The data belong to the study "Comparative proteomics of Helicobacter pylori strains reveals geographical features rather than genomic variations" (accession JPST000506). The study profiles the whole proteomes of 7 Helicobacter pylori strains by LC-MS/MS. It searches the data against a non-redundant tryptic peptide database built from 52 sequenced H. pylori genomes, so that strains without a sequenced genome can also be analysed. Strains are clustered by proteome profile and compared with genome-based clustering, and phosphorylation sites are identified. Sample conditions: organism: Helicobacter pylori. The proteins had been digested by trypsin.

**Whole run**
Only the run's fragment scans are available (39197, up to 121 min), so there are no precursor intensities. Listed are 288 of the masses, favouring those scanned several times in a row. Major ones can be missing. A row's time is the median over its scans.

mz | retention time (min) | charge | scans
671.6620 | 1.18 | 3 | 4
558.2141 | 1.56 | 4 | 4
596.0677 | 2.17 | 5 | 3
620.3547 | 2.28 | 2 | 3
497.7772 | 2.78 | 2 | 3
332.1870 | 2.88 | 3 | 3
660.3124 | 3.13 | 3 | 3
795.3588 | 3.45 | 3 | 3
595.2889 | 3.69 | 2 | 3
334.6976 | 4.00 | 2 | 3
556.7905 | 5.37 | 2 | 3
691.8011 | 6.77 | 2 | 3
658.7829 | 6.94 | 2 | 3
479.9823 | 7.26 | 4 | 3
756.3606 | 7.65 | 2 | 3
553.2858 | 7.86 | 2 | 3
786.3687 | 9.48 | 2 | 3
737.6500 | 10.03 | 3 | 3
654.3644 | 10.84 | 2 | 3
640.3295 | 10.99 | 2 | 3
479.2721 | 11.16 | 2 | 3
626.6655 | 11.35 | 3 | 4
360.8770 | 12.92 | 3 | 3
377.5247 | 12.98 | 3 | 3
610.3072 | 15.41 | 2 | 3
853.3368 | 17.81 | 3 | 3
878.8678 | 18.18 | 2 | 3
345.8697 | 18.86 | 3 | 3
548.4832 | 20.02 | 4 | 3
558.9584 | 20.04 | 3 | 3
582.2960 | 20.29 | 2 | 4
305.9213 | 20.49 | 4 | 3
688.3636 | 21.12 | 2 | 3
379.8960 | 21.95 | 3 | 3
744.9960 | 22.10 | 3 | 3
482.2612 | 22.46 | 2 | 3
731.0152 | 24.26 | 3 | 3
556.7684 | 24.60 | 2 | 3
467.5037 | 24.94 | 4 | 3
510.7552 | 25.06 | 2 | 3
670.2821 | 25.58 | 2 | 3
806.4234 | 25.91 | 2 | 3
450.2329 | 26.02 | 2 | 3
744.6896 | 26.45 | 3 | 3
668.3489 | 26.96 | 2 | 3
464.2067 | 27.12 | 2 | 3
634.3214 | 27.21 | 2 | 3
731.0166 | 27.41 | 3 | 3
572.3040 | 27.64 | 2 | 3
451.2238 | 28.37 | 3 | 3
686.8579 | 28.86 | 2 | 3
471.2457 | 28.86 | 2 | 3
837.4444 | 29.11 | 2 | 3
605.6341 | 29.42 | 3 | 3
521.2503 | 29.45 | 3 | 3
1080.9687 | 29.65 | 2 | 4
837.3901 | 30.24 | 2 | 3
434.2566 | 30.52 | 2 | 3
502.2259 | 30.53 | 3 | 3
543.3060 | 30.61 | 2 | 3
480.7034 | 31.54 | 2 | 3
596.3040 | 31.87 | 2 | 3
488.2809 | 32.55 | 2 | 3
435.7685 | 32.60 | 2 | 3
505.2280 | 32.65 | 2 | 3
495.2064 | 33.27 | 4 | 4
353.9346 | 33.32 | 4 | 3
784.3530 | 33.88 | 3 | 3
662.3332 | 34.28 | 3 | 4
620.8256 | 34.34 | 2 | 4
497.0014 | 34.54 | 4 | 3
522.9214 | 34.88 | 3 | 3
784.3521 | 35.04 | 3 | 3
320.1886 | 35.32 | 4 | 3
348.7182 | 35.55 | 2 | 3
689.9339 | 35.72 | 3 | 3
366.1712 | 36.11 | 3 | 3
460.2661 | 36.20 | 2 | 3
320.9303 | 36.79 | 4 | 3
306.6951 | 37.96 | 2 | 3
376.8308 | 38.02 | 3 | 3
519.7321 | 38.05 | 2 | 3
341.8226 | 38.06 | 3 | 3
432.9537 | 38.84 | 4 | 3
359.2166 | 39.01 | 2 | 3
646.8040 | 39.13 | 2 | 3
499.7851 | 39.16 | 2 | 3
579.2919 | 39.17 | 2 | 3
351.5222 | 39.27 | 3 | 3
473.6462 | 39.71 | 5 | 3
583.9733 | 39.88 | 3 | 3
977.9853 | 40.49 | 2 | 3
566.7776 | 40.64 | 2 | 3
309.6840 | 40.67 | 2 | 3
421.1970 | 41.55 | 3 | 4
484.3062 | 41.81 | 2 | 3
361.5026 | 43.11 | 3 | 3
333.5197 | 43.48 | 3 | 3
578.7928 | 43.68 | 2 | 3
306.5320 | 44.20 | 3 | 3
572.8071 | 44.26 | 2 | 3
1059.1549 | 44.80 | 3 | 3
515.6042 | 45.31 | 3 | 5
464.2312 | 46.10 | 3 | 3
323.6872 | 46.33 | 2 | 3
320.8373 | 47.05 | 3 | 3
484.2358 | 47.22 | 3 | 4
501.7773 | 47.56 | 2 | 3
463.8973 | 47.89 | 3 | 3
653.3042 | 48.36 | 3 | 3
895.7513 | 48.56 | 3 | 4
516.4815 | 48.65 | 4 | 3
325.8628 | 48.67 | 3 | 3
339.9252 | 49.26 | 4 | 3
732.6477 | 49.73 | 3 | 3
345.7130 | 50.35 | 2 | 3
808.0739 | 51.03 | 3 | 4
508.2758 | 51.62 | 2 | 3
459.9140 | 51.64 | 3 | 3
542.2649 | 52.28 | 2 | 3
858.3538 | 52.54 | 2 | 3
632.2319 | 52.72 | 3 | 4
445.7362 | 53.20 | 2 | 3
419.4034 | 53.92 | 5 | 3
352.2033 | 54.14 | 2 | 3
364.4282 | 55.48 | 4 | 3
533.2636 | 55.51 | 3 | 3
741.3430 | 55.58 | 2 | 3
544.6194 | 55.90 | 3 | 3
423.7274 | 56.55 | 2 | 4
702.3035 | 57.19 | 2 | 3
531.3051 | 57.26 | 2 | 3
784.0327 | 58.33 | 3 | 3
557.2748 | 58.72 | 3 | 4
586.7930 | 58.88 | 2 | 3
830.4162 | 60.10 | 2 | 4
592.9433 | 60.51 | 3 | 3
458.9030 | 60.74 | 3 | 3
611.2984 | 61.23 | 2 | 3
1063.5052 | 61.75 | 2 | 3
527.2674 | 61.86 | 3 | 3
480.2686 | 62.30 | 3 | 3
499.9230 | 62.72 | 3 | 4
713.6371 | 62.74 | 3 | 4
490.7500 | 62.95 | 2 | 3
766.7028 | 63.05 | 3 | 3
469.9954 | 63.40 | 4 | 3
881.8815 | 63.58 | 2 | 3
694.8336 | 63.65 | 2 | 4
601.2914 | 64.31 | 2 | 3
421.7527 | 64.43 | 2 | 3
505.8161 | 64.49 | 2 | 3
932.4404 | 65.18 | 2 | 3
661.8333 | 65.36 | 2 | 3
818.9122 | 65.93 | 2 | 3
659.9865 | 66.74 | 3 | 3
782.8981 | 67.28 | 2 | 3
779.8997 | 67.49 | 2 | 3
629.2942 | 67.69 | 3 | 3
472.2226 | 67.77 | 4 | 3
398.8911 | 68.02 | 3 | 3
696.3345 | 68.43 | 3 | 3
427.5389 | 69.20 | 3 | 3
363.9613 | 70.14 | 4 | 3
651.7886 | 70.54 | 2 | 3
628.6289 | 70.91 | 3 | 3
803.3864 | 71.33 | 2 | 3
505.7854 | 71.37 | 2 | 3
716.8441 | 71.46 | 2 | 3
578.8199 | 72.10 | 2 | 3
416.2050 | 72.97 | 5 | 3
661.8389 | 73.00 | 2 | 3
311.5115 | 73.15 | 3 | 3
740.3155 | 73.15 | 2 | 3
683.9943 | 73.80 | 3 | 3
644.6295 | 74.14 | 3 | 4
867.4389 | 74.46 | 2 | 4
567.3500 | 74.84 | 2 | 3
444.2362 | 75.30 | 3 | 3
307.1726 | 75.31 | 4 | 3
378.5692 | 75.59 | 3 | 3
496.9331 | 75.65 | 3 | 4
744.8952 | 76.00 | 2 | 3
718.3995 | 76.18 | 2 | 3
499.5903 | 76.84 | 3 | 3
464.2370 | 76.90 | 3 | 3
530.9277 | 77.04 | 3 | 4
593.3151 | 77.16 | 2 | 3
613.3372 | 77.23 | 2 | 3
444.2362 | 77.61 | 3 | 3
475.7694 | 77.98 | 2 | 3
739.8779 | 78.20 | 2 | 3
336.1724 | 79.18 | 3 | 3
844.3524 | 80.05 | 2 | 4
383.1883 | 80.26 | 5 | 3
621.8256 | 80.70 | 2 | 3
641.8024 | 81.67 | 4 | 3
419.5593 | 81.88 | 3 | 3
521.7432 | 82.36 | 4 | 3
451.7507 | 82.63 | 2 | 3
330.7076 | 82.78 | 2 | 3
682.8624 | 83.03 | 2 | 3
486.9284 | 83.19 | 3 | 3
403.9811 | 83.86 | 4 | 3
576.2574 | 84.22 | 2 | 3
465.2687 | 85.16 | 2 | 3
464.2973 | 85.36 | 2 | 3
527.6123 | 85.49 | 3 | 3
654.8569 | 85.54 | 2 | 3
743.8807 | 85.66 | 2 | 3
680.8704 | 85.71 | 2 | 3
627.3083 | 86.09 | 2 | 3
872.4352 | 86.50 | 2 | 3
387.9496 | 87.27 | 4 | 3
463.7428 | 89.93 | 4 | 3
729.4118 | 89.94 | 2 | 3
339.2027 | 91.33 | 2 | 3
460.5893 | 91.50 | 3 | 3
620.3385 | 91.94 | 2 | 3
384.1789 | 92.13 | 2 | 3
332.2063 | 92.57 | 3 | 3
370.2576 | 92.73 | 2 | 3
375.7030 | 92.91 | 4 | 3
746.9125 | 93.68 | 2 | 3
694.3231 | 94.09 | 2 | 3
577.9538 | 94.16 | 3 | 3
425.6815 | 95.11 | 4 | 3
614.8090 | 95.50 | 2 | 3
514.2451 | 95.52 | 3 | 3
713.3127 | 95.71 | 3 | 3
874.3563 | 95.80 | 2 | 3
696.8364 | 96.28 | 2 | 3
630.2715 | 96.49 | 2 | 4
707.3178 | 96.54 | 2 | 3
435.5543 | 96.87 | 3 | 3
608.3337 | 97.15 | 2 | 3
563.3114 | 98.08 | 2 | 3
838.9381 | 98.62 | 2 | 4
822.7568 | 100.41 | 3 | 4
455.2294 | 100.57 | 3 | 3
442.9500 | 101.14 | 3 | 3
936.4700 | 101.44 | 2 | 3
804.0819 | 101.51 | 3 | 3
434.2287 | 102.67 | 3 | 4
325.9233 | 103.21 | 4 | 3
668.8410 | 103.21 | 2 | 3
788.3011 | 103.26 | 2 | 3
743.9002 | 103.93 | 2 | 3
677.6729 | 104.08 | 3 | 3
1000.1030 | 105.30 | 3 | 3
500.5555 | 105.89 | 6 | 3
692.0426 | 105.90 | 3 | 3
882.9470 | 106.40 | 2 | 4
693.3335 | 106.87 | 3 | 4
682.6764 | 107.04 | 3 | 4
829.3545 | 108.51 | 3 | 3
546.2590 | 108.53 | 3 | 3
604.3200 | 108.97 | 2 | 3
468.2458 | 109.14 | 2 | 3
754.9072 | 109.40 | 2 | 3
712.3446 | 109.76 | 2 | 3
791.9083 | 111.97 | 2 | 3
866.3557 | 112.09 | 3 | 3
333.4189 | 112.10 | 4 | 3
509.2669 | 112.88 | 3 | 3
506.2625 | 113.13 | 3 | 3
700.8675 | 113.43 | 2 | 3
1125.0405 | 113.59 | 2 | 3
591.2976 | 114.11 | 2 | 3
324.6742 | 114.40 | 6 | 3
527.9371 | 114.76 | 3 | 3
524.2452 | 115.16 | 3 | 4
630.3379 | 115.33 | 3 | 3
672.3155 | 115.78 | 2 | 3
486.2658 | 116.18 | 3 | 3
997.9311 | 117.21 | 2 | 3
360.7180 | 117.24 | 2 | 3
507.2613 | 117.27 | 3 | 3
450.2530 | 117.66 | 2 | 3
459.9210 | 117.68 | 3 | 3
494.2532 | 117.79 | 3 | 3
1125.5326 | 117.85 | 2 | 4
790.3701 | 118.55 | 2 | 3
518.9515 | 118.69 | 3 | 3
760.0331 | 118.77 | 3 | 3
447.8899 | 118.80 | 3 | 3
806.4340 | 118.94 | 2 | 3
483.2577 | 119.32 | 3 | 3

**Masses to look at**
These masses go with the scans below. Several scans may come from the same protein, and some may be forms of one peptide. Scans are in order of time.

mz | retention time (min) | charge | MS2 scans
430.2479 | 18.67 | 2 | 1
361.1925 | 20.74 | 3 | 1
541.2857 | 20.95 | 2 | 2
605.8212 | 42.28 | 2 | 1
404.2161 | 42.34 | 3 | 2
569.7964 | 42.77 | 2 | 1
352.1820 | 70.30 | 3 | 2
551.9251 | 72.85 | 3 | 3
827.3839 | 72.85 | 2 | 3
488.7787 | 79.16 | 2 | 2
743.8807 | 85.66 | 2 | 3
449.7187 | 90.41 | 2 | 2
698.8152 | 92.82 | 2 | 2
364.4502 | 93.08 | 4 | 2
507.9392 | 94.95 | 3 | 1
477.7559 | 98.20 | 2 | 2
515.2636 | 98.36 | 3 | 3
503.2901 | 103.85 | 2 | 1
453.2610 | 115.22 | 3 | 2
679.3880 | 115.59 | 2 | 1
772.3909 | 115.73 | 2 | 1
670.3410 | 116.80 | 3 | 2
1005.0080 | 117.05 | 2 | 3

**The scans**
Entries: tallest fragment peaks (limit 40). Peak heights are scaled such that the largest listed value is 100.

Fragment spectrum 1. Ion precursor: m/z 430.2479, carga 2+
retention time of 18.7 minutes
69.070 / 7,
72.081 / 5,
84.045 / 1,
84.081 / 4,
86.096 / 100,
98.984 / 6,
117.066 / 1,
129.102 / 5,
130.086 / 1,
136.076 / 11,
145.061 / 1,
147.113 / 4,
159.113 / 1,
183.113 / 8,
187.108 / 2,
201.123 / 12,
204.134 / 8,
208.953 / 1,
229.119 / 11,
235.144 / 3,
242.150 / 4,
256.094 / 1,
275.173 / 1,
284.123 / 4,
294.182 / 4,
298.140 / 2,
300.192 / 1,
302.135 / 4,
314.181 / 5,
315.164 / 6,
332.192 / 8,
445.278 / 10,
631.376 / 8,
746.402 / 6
ID: IDSVIQGK
Confidence: high
Could also be: none in contention
Labelled peaks:
mz,ion
72.081,imm(V)
84.045,imm(Q-NH3)
84.081,imm(K-NH3)
86.096,imm(L/I)
129.102,y1-H2O
130.086,y1-NH3
147.113,y1
187.108,y2-NH3
201.123,a2
204.134,y2
229.119,b2
242.150,IQ internal
284.123,DSV-H2O internal
298.140,b3-H2O
300.192,SVI internal
302.135,DSV internal
314.181,y3-H2O
315.164,y3-NH3
332.192,y3
445.278,y4
631.376,y6
746.402,y7

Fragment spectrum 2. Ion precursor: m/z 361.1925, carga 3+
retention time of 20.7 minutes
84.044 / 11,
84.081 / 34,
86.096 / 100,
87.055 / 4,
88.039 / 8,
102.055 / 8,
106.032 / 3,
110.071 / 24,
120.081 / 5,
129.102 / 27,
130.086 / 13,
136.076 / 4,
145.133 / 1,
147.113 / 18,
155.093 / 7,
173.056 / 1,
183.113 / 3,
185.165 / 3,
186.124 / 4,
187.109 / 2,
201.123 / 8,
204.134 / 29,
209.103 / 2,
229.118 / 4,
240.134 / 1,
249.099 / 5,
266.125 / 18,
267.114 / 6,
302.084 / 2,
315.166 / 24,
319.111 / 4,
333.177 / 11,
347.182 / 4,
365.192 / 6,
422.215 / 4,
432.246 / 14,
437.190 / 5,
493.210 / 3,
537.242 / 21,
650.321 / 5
ID: HQVGDIVEGK
Confidence: high
Could also be: none in contention
Labelled peaks:
mz,ion
84.044,imm(E-H2O)
84.081,imm(K-NH3)
86.096,imm(L/I)
88.039,imm(D)
102.055,imm(E)
110.071,imm(H)
129.102,y1-H2O
130.086,y1-NH3
147.113,y1
173.056,GD internal
186.124,y2-H2O
187.109,y2-NH3
201.123,DI-CO internal
204.134,y2
229.118,DI internal
249.099,b2-NH3
266.125,b2
315.166,y3-H2O
333.177,y3
347.182,b3-H2O
365.192,b3
422.215,b4
432.246,y4
537.242,b5
650.321,b6

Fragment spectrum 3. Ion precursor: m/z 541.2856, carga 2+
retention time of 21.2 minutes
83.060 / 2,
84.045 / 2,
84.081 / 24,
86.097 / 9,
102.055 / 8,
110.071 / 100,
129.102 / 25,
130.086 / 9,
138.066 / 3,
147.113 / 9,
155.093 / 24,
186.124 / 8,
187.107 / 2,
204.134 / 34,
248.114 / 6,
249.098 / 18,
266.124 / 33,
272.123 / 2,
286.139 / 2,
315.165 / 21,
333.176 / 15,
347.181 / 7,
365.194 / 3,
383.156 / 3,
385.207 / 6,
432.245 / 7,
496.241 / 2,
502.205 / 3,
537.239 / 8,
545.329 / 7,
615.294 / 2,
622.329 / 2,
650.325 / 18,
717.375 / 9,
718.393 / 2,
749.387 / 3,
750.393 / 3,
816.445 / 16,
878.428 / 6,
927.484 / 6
The same neutral mass as scan 2, at another charge and at about the same time. The peaks in common include scan 2's b2, b3, b5, b6, y1, y2, y3 and y4.
ID: HQVGDIVEGK
Confidence: high
Could also be: none in contention
Labelled peaks:
mz,ion
84.045,imm(E-H2O)
84.081,imm(K-NH3)
86.097,imm(L/I)
102.055,imm(E)
110.071,imm(H)
129.102,y1-H2O
130.086,y1-NH3
147.113,y1
186.124,y2-H2O
187.107,y2-NH3
204.134,y2
248.114,b2-H2O
249.098,b2-NH3
266.124,b2
272.123,VGD internal
286.139,GDI internal
315.165,y3-H2O
333.176,y3
347.181,b3-H2O
365.194,b3
385.207,VGDI internal
432.245,y4
537.239,b5
545.329,y5
622.329,a6
650.325,b6
717.375,y7
749.387,b7
816.445,y8
878.428,b8
927.484,y9-NH3

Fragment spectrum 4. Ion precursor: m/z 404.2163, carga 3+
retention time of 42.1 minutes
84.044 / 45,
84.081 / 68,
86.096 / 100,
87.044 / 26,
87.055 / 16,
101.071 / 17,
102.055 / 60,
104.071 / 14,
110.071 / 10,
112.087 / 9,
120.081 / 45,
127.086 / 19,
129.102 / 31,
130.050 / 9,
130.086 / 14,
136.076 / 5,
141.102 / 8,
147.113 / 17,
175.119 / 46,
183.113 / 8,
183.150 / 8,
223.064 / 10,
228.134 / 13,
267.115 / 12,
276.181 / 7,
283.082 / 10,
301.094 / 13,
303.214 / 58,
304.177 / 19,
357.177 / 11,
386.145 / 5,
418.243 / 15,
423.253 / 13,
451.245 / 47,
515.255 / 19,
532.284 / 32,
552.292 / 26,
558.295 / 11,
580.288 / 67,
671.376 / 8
ID: RFFEVNDKR
Confidence: high
Could also be: none in contention
Labelled peaks:
mz,ion
84.044,imm(E-H2O)
84.081,imm(K-NH3)
87.055,imm(N)
102.055,imm(E)
112.087,imm(R-NH3)
120.081,imm(F)
175.119,y1
276.181,a2
303.214,y2
304.177,b2
418.243,y3
423.253,a3
451.245,b3
515.255,y4-NH3
532.284,y4
552.292,a4
580.288,b4

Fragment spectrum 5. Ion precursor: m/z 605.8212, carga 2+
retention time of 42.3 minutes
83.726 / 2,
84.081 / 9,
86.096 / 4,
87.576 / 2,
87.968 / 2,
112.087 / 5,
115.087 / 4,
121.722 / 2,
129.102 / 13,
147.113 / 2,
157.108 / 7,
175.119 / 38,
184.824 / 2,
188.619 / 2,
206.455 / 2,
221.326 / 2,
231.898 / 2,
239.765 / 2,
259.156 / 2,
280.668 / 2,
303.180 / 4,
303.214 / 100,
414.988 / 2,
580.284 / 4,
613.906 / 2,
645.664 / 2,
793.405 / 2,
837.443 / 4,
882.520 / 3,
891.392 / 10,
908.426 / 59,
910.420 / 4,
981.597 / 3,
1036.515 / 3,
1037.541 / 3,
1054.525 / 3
Same neutral mass as scan 4, in a different charge state and at about the same time. Recurring here: scan 4's b4, y1 and y2.
ID: RFFEVNDKR
Confidence: high
Could also be: none in contention
Labelled peaks:
mz,ion
84.081,imm(K-NH3)
112.087,imm(R-NH3)
157.108,y1-H2O
175.119,y1
303.214,y2
580.284,b4
793.405,b6
891.392,b7-NH3
908.426,b7
1036.515,b8
1054.525,y8

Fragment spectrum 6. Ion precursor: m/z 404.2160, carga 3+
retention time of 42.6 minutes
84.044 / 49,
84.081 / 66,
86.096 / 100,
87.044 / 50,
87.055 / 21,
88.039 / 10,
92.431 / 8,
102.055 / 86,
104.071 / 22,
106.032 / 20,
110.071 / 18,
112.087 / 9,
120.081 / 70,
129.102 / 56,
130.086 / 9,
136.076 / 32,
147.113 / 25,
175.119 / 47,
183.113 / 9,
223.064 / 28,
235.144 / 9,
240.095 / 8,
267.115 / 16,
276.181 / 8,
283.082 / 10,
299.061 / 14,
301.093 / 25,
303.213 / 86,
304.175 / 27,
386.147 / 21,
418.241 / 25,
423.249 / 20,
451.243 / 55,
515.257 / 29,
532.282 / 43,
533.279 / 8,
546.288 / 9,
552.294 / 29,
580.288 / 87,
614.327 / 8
The same precursor as scan 4. Recurring here: that scan's b2, b3, b4, y1, y2, y3 and y4.
ID: RFFEVNDKR
Confidence: high
Could also be: none in contention
Labelled peaks:
mz,ion
84.044,imm(E-H2O)
84.081,imm(K-NH3)
87.055,imm(N)
88.039,imm(D)
102.055,imm(E)
112.087,imm(R-NH3)
120.081,imm(F)
175.119,y1
276.181,a2
303.213,y2
304.175,b2
418.241,y3
423.249,a3
451.243,b3
515.257,y4-NH3
532.282,y4
552.294,a4
580.288,b4
614.327,y5-NH3

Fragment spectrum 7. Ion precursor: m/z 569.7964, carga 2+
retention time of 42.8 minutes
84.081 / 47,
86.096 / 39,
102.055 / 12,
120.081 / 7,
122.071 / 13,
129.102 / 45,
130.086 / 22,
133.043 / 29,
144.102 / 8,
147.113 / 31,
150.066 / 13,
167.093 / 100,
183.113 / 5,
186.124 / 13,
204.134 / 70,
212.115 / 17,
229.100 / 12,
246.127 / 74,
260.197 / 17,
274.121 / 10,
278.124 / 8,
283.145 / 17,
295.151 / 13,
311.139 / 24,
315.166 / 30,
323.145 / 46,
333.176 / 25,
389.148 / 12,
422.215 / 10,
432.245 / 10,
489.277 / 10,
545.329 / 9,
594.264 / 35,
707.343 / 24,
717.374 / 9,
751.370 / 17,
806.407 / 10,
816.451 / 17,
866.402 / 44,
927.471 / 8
ID: (+57.02)-HQVGDIVEGK
Confidence: low
Could also be: H(+57.02)QVGDIVEGK (very low)
Positional isomers that this scan does not fully resolve.
Labelled peaks under the best match:
mz,ion
84.081,imm(K-NH3)
86.096,imm(L/I)
102.055,imm(E)
129.102,y1-H2O
130.086,y1-NH3
147.113,y1
167.093,a1
186.124,y2-H2O
204.134,y2
295.151,a2
315.166,y3-H2O
323.145,b2
333.176,y3
422.215,b3
432.245,y4
545.329,y5
594.264,b5
707.343,b6
717.374,y7
806.407,b7
816.451,y8
927.471,y9-NH3

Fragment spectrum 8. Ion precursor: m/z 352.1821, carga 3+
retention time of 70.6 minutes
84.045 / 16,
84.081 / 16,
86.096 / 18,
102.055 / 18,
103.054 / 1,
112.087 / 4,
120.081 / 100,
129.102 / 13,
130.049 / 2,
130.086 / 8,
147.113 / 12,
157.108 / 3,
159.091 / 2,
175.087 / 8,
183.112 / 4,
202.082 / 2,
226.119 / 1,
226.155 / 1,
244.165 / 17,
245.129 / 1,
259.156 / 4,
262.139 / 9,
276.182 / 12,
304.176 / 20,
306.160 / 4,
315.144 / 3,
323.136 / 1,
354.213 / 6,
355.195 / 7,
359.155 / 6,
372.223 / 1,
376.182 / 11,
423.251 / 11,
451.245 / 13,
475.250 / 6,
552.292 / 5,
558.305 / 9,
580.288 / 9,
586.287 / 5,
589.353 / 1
Relative to scan 6, this peptide measures about 156.10 Da lighter. The peaks in common include that scan's b2, b3 and b4. Shifted by that mass: scan 6's y2 to 147.113 (y1 here), y3 to 262.139 (y2 here), y4 to 376.182 (y3 here).
ID: RFFEVNDK
Confidence: high
Could also be: none in contention
Labelled peaks:
mz,ion
84.045,imm(E-H2O)
84.081,imm(K-NH3)
102.055,imm(E)
112.087,imm(R-NH3)
120.081,imm(F)
129.102,y1-H2O
130.086,y1-NH3
147.113,y1
262.139,y2
276.182,a2
304.176,b2
359.155,y3-NH3
376.182,y3
423.251,a3
451.245,b3
475.250,y4
552.292,a4
580.288,b4
586.287,y5-H2O

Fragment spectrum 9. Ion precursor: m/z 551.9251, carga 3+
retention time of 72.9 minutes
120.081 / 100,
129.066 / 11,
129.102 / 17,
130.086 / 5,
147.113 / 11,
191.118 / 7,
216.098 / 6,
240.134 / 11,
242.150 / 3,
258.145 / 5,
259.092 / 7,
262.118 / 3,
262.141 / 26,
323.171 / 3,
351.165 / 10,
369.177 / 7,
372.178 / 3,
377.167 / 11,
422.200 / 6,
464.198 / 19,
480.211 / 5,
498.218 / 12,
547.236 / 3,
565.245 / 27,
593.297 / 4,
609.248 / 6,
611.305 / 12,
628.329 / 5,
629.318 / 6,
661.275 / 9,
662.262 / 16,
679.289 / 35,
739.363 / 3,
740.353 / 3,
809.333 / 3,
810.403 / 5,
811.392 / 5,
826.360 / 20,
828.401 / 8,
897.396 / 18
ID: EKEELQAFNTSDDK
Confidence: high
Could also be: none in contention
Labelled peaks:
mz,ion
120.081,imm(F)
129.102,y1-H2O
130.086,y1-NH3
147.113,y1
216.098,NT internal
240.134,b2-H2O
242.150,LQ internal
258.145,b2
259.092,EE internal
262.118,FN internal
262.141,y2
369.177,b3-H2O
372.178,EEL internal
377.167,y3
464.198,y4
498.218,b4-H2O
547.236,y5-H2O
565.245,y5
611.305,b5-H2O
629.318,b5
661.275,y6-H2O
662.262,y6-NH3
679.289,y6
739.363,b6-H2O
740.353,b6-NH3
809.333,y7-NH3
810.403,b7-H2O
811.392,b7-NH3
826.360,y7
828.401,b7
897.396,y8

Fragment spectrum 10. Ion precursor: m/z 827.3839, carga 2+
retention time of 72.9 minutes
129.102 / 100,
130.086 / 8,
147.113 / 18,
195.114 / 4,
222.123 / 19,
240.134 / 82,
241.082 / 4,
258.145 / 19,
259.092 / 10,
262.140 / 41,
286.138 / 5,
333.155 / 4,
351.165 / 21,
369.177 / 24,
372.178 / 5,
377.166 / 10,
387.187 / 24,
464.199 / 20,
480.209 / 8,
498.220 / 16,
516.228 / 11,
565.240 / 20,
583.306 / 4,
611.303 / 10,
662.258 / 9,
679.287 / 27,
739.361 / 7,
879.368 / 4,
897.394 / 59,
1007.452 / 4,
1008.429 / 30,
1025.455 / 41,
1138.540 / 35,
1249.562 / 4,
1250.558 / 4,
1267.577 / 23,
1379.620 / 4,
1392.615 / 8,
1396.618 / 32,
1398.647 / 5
The same neutral mass as scan 9, in a different charge state and at about the same time. Recurring here: that scan's b2, y1, y2, y3, y4, y5, y6 and y8.
ID: EKEELQAFNTSDDK
Confidence: high
Could also be: none in contention
Labelled peaks:
mz,ion
129.102,y1-H2O
130.086,y1-NH3
147.113,y1
240.134,b2-H2O
241.082,EE-H2O internal
258.145,b2
259.092,EE internal
262.140,y2
333.155,AFN internal
369.177,b3-H2O
372.178,EEL internal
377.166,y3
387.187,b3
464.199,y4
498.220,b4-H2O
516.228,b4
565.240,y5
611.303,b5-H2O
662.258,y6-NH3
679.287,y6
739.361,b6-H2O
897.394,y8
1007.452,y9-H2O
1008.429,y9-NH3
1025.455,y9
1138.540,y10
1249.562,y11-H2O
1250.558,y11-NH3
1267.577,y11
1392.615,b12
1396.618,y12

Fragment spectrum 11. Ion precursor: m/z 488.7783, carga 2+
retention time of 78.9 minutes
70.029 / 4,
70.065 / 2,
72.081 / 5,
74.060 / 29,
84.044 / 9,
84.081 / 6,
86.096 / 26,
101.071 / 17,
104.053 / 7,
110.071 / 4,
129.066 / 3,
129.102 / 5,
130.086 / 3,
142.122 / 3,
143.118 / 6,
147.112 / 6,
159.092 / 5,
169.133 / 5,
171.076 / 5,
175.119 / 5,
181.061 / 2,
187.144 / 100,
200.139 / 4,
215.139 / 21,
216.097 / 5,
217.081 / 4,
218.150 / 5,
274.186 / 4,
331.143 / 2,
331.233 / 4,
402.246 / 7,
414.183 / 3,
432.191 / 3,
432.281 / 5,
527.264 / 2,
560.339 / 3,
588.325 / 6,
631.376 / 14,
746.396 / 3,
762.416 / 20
ID: TLMAQTLAK
Confidence: high
Could also be: none in contention
Labelled peaks:
mz,ion
74.060,a1
84.044,imm(Q-NH3)
84.081,imm(K-NH3)
86.096,imm(L/I)
101.071,imm(Q)
104.053,imm(M)
129.102,y1-H2O
130.086,y1-NH3
147.112,y1
187.144,a2
200.139,y2-H2O
215.139,b2
218.150,y2
331.143,MAQ internal
331.233,y3
432.191,MAQT internal
432.281,y4
527.264,b5-H2O
560.339,y5
631.376,y6
762.416,y7

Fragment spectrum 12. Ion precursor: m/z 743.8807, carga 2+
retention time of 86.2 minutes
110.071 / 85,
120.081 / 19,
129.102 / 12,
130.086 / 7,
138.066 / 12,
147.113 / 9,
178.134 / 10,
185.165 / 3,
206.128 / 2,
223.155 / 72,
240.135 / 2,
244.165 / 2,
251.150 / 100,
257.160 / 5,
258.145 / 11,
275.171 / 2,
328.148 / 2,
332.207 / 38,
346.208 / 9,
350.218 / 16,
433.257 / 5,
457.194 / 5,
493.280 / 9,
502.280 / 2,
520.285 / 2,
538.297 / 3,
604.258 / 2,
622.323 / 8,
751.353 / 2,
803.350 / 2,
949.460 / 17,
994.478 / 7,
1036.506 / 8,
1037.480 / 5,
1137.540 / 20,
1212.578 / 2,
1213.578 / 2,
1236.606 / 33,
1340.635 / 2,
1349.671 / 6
ID: HLVTSPTEEFAQK
Confidence: high
Could also be: none in contention
Labelled peaks:
mz,ion
110.071,imm(H)
120.081,imm(F)
129.102,y1-H2O
130.086,y1-NH3
147.113,y1
223.155,a2
251.150,b2
257.160,y2-H2O
258.145,y2-NH3
275.171,y2
328.148,PTE internal
332.207,b3-H2O
346.208,y3
350.218,b3
433.257,b4-H2O
457.194,PTEE internal
493.280,y4
520.285,b5-H2O
538.297,b5
604.258,PTEEF internal
622.323,y5
751.353,y6
949.460,y8
994.478,b9
1036.506,y9
1137.540,y10
1212.578,b11
1213.578,b11 13C
1236.606,y11
1340.635,b12
1349.671,y12

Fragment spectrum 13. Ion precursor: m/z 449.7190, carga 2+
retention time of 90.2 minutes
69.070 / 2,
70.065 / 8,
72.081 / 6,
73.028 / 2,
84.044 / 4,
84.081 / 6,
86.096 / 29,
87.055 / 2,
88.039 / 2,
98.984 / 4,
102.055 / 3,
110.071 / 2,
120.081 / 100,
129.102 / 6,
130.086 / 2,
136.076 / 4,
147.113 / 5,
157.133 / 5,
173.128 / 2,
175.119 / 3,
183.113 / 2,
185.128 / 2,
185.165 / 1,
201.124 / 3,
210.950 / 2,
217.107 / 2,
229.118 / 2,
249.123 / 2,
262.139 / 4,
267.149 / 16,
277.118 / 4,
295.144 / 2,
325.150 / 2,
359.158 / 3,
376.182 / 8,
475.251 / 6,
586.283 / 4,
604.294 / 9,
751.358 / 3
Relative to scan 8, this peptide measures about 156.10 Da lighter. The peaks in common include scan 8's y1, y2, y3 and y4. Shifted by that mass: that scan's b3 to 295.144 (b2 here).
ID: FFEVNDK
Confidence: high
Could also be: none in contention
Labelled peaks:
mz,ion
72.081,imm(V)
84.044,imm(E-H2O)
84.081,imm(K-NH3)
87.055,imm(N)
88.039,imm(D)
102.055,imm(E)
120.081,imm(F)
129.102,y1-H2O
130.086,y1-NH3
147.113,y1
201.124,EV-CO internal
229.118,EV internal
249.123,FE-CO internal
262.139,y2
267.149,a2
277.118,FE internal
295.144,b2
359.158,y3-NH3
376.182,y3
475.251,y4
586.283,y5-H2O
604.294,y5
751.358,y6

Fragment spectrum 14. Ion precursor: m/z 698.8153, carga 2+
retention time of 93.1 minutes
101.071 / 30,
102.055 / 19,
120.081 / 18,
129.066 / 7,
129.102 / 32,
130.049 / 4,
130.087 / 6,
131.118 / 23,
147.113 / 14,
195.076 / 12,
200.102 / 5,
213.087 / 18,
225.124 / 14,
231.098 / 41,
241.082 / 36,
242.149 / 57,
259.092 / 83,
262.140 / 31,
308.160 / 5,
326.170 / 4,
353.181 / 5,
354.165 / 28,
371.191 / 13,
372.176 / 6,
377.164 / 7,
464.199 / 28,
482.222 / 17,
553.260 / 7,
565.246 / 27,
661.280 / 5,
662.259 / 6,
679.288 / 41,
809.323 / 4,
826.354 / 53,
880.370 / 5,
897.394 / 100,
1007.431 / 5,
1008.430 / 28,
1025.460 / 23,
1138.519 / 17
Against scan 10, this peptide measures about 257.14 Da lighter. The peaks in common include scan 10's y1, y2, y3, y4, y5, y6, y8 and y9. Shifted by that mass: scan 10's b4 to 259.092 (b2 here).
ID: EELQAFNTSDDK
Confidence: high
Could also be: none in contention
Labelled peaks:
mz,ion
101.071,imm(Q)
102.055,a1
120.081,imm(F)
129.102,y1-H2O
130.087,y1-NH3
147.113,y1
200.102,QA internal
231.098,a2
241.082,b2-H2O
242.149,LQ internal
259.092,b2
262.140,y2
353.181,ELQ-H2O internal
354.165,b3-H2O
371.191,ELQ internal
372.176,b3
377.164,y3
464.199,y4
482.222,b4-H2O
553.260,b5-H2O
565.246,y5
661.280,y6-H2O
662.259,y6-NH3
679.288,y6
809.323,y7-NH3
826.354,y7
880.370,y8-NH3
897.394,y8
1007.431,y9-H2O
1008.430,y9-NH3
1025.460,y9

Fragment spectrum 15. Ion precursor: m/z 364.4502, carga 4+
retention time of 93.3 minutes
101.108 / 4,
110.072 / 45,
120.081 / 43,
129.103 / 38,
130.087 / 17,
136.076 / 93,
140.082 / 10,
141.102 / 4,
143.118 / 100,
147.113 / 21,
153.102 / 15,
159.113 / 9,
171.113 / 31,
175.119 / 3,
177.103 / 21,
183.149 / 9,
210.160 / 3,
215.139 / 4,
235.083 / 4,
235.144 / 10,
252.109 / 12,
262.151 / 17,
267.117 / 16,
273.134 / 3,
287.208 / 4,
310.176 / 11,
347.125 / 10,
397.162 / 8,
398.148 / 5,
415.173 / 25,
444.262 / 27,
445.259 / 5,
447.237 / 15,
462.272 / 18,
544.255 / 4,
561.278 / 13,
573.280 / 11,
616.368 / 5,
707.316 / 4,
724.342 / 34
ID: KVFSVAVYNHYK
Confidence: high
Could also be: none in contention
Labelled peaks:
mz,ion
101.108,a1
110.072,imm(H)
120.081,imm(F)
129.103,y1-H2O
130.087,y1-NH3
136.076,imm(Y)
143.118,VA-CO internal
147.113,y1
171.113,VA internal
210.160,b2-H2O
252.109,NH internal
310.176,y2
415.173,YNH internal
444.262,b4-H2O
447.237,y3
462.272,b4
544.255,y4-NH3
561.278,y4
707.316,y5-NH3
724.342,y5

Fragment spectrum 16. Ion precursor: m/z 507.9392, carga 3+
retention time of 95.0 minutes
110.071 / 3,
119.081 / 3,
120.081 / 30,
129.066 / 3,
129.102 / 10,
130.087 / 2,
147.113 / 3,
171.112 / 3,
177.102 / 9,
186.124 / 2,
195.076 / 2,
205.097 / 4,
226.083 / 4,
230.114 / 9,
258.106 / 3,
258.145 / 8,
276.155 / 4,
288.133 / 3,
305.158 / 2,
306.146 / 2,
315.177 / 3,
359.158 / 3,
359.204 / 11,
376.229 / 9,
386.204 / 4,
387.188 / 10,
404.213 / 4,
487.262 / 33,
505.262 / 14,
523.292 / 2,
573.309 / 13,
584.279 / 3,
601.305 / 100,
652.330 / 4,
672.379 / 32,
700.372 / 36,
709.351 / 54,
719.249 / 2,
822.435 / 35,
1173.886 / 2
ID: RTTQNVLGFTQEK
Confidence: high
Could also be: none in contention
Labelled peaks:
mz,ion
120.081,imm(F)
129.102,y1-H2O
130.087,y1-NH3
147.113,y1
171.112,LG internal
177.102,GF-CO internal
205.097,GF internal
230.114,TQ internal
258.106,QE internal
258.145,y2-H2O
276.155,y2
288.133,GFT-H2O internal
306.146,GFT internal
359.158,TQE internal
359.204,b3
386.204,y3-H2O
387.188,y3-NH3
404.213,y3
487.262,b4
505.262,y4
573.309,a5
584.279,b5-NH3
601.305,b5
652.330,y5
672.379,a6
700.372,b6
709.351,y6
822.435,y7

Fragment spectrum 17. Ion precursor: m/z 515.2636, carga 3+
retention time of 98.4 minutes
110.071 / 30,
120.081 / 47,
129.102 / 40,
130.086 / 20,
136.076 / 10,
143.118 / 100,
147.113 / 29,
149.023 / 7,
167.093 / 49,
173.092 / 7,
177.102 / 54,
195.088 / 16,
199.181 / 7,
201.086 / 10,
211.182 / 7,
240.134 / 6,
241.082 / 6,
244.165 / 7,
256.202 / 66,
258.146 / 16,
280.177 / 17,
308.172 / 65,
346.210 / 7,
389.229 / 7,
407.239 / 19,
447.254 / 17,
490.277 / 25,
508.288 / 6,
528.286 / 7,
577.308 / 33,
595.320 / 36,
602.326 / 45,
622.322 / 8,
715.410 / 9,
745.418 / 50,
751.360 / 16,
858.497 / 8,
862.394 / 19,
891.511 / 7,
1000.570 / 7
Compared with scan 12, this peptide measures about 57.02 Da heavier. Recurring here: that scan's y1, y3, y5 and y6. Shifted by that mass: that scan's b2 to 308.172, b3 to 407.239, b5 to 595.320.
ID: (+57.02)-HLVTSPTEEFAQK
Confidence: low
Could also be: H(+57.02)LVTSPTEEFAQK (very low)
Positional isomers that this scan does not fully resolve.
Labelled peaks under the best match:
mz,ion
110.071,imm(H)
120.081,imm(F)
129.102,y1-H2O
130.086,y1-NH3
147.113,y1
167.093,a1
195.088,b1
258.146,y2-NH3
280.177,a2
308.172,b2
346.210,y3
389.229,b3-H2O
407.239,b3
490.277,b4-H2O
508.288,b4
577.308,b5-H2O
595.320,b5
622.322,y5
751.360,y6

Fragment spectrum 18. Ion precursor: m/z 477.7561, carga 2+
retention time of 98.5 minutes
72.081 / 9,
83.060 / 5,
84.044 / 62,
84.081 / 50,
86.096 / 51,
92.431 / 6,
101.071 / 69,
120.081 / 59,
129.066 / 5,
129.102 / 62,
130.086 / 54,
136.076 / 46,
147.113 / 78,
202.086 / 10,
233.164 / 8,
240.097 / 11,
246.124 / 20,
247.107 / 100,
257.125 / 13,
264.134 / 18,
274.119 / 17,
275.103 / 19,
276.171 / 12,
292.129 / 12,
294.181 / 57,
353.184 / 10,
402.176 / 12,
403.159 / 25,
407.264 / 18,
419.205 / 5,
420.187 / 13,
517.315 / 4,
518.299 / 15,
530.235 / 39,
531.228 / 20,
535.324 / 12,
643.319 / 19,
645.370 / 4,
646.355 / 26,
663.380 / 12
ID: QYQQLFK
Confidence: high
Could also be: none in contention
Labelled peaks:
mz,ion
84.044,imm(Q-NH3)
84.081,imm(K-NH3)
86.096,imm(L/I)
101.071,a1
120.081,imm(F)
129.102,y1-H2O
130.086,y1-NH3
136.076,imm(Y)
147.113,y1
257.125,QQ internal
264.134,a2
274.119,b2-H2O
275.103,b2-NH3
276.171,y2-H2O
292.129,b2
294.181,y2
402.176,b3-H2O
403.159,b3-NH3
407.264,y3
420.187,b3
517.315,y4-H2O
518.299,y4-NH3
530.235,b4-H2O
535.324,y4
643.319,b5-H2O
646.355,y5-NH3
663.380,y5

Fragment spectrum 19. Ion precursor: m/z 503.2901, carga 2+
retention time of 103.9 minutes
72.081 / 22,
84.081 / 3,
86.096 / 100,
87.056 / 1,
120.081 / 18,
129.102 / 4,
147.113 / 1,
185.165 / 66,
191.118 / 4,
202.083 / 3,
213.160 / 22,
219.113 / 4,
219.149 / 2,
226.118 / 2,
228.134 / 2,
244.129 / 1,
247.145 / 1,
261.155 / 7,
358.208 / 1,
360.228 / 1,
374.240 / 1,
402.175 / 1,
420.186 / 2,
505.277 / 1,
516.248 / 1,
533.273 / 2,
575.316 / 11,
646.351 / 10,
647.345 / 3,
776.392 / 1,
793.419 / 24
ID: IVFASNLNK
Confidence: high
Could also be: none in contention
Labelled peaks:
mz,ion
72.081,imm(V)
84.081,imm(K-NH3)
86.096,imm(L/I)
87.056,imm(N)
120.081,imm(F)
129.102,y1-H2O
147.113,y1
185.165,a2
191.118,FA-CO internal
202.083,SN internal
213.160,b2
219.113,FA internal
219.149,VF-CO internal
228.134,NL internal
244.129,y2-NH3
247.145,VF internal
261.155,y2
360.228,b3
374.240,y3
420.186,FASN internal
575.316,y5
646.351,y6
776.392,y7-NH3
793.419,y7

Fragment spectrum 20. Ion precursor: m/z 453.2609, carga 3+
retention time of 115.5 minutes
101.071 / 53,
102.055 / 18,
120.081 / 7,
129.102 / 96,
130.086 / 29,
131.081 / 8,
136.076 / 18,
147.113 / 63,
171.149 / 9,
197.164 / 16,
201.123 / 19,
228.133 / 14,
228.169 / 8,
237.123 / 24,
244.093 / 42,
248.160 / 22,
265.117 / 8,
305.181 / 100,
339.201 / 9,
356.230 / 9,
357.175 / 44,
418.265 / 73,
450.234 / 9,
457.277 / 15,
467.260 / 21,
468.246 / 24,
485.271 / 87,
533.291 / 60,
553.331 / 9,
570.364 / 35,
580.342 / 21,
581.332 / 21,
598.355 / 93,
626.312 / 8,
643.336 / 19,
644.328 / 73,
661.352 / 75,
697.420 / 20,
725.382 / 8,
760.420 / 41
ID: KLNEIVQDIGTK
Confidence: high
Could also be: none in contention
Labelled peaks:
mz,ion
101.071,imm(Q)
102.055,imm(E)
129.102,y1-H2O
130.086,y1-NH3
147.113,y1
201.123,y4-NH3^2+
228.133,LN internal
244.093,NE internal
248.160,y2
305.181,y3
339.201,b3-NH3
356.230,b3
357.175,LNE internal
418.265,y4
457.277,a4
467.260,b4-H2O
468.246,b4-NH3
485.271,b4
533.291,y5
570.364,a5
580.342,b5-H2O
581.332,b5-NH3
598.355,b5
643.336,y6-H2O
644.328,y6-NH3
661.352,y6
697.420,b6
760.420,y7

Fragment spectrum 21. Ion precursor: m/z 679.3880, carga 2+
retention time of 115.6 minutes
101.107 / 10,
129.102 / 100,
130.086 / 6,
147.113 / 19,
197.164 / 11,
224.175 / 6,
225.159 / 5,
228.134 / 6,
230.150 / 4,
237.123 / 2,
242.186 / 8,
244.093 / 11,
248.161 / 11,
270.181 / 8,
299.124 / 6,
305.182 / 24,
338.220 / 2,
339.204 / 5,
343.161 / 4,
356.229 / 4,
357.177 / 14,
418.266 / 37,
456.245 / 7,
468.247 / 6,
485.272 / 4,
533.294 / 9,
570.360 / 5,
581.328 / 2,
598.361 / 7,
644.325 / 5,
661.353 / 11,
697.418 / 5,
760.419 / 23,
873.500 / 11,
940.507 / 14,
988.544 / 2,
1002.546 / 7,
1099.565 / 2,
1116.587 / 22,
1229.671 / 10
Same neutral mass as scan 20, at another charge and at about the same time. Shared peaks include scan 20's b6, y1, y2, y3, y4, y5, y6 and y7.
ID: KLNEIVQDIGTK
Confidence: high
Could also be: none in contention
Labelled peaks:
mz,ion
101.107,a1
129.102,y1-H2O
130.086,y1-NH3
147.113,y1
224.175,b2-H2O
225.159,b2-NH3
228.134,LN internal
230.150,y2-H2O
242.186,b2
244.093,NE internal
248.161,y2
305.182,y3
338.220,b3-H2O
339.204,b3-NH3
343.161,VQD internal
356.229,b3
357.177,LNE internal
418.266,y4
456.245,NEIV internal
468.247,b4-NH3
485.272,b4
533.294,y5
570.360,a5
581.328,b5-NH3
598.361,b5
644.325,y6-NH3
661.353,y6
697.418,b6
760.419,y7
873.500,y8
940.507,b8
1002.546,y9
1099.565,y10-NH3
1116.587,y10
1229.671,y11

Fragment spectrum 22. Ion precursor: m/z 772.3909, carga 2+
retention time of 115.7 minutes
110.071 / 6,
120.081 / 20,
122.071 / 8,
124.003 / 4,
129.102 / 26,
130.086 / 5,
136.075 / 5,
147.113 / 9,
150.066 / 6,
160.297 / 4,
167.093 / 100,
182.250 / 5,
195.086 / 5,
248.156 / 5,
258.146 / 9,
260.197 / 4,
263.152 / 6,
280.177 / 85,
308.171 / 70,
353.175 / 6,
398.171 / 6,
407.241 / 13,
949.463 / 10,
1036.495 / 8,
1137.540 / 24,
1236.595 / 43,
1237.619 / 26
ID: H(+57.02)LVTSPTEEFAQK
Confidence: low
Could also be: (+57.02)-HLVTSPTEEFAQK (low)
Positional isomers that this scan does not fully resolve.
Labelled peaks under the best match:
mz,ion
110.071,imm(H)
120.081,imm(F)
129.102,y1-H2O
130.086,y1-NH3
147.113,y1
167.093,a1
258.146,y2-NH3
280.177,a2
308.171,b2
407.241,b3
949.463,y8
1036.495,y9
1137.540,y10

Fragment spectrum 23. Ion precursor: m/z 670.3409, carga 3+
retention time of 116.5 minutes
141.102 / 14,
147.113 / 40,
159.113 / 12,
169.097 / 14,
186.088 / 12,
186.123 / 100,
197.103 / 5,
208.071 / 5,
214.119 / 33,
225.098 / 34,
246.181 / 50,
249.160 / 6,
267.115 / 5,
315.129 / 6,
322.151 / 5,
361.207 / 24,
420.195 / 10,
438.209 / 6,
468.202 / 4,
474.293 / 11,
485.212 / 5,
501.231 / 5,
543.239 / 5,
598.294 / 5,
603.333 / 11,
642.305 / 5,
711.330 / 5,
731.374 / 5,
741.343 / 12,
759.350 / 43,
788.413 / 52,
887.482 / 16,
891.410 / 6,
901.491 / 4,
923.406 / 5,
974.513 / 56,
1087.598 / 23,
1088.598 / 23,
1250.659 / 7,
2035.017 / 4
ID: NVSHPSHYLSVGQEIDVK
Confidence: high
Could also be: none in contention
Labelled peaks:
mz,ion
147.113,y1
186.088,GQ internal
186.123,a2
197.103,SH-CO internal
214.119,b2
225.098,SH internal
246.181,y2
315.129,GQE internal
322.151,SHP internal
361.207,y3
420.195,b4-H2O
438.209,b4
474.293,y4
485.212,PSHY internal
598.294,PSHYL internal
603.333,y5
741.343,b7-H2O
759.350,b7
788.413,y7
887.482,y8
974.513,y9
1087.598,y10
1088.598,y10 13C
1250.659,y11

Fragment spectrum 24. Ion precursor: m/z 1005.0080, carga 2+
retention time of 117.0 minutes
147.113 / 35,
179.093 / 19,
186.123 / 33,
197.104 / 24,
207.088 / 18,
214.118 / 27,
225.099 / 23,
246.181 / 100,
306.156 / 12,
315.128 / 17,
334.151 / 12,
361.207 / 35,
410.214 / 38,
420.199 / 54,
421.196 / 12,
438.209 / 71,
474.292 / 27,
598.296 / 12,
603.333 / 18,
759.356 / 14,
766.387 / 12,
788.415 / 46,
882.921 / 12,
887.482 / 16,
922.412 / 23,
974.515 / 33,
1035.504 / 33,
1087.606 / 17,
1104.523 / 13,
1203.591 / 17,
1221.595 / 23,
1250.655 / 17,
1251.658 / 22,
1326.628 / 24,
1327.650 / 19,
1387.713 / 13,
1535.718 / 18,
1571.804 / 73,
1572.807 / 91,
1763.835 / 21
Same neutral mass as scan 23, at another charge and at about the same time. Shared peaks include that scan's y3, y4, y5, y7, y8, y9, y10 and y11.
ID: NVSHPSHYLSVGQEIDVK
Confidence: high
Could also be: none in contention
Labelled peaks:
mz,ion
147.113,y1
186.123,a2
197.104,SH-CO internal
207.088,SH-H2O internal
214.118,b2
225.099,SH internal
246.181,y2
315.128,GQE internal
361.207,y3
410.214,a4
420.199,b4-H2O
438.209,b4
474.292,y4
598.296,PSHYL internal
603.333,y5
759.356,b7
788.415,y7
887.482,y8
922.412,b8
974.515,y9
1035.504,b9
1087.606,y10
1104.523,b10-H2O
1203.591,b11-H2O
1221.595,b11
1250.655,y11
1251.658,y11 13C
1387.713,y12
1535.718,b14
1571.804,y14
1572.807,y14 13C
1763.835,b16

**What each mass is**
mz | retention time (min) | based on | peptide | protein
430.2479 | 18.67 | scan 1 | IDSVIQGK | a variant or close relative of rpsA
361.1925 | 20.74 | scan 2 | HQVGDIVEGK | a variant or close relative of rpsA
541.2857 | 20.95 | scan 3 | HQVGDIVEGK | a variant or close relative of rpsA
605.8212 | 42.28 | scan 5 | RFFEVNDKR | rpsA
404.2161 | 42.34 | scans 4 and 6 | RFFEVNDKR | rpsA
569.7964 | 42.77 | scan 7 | (+57.02)-HQVGDIVEGK (only a guess) | a variant or close relative of rpsA, if the peptide is right
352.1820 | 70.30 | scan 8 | RFFEVNDK | rpsA
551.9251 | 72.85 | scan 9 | EKEELQAFNTSDDK | rpsA
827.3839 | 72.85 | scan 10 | EKEELQAFNTSDDK | rpsA
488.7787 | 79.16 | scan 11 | TLMAQTLAK | clpX
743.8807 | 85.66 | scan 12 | HLVTSPTEEFAQK | rpsA
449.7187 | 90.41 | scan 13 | FFEVNDK | rpsA
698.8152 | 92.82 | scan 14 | EELQAFNTSDDK | rpsA
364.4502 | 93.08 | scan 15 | KVFSVAVYNHYK | clpX
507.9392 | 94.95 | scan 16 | RTTQNVLGFTQEK | clpX
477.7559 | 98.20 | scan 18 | QYQQLFK | clpX
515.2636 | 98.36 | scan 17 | (+57.02)-HLVTSPTEEFAQK (site uncertain) | rpsA
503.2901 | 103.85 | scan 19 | IVFASNLNK | a variant or close relative of clpX
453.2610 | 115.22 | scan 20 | KLNEIVQDIGTK | Cag pathogenicity island protein (Q75XQ3)
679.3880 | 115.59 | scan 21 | KLNEIVQDIGTK | Cag pathogenicity island protein (Q75XQ3)
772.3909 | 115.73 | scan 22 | H(+57.02)LVTSPTEEFAQK (site uncertain) | rpsA
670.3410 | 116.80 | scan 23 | NVSHPSHYLSVGQEIDVK | a variant or close relative of rpsA
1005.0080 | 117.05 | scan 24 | NVSHPSHYLSVGQEIDVK | a variant or close relative of rpsA

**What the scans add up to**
- Scans 1, 2, 3, 4, 5, 6, 8, 9, 10, 12, 13, 14, 17, 22, 23 and 24: 9 peptides of Small ribosomal subunit protein bS1 (rpsA, P56008) or of its close relatives. Scan 7 may belong here too.
- Scans 11, 15, 16, 18 and 19: 5 peptides of ATP-dependent Clp protease ATP-binding subunit ClpX (clpX, O25926) or of its close relatives.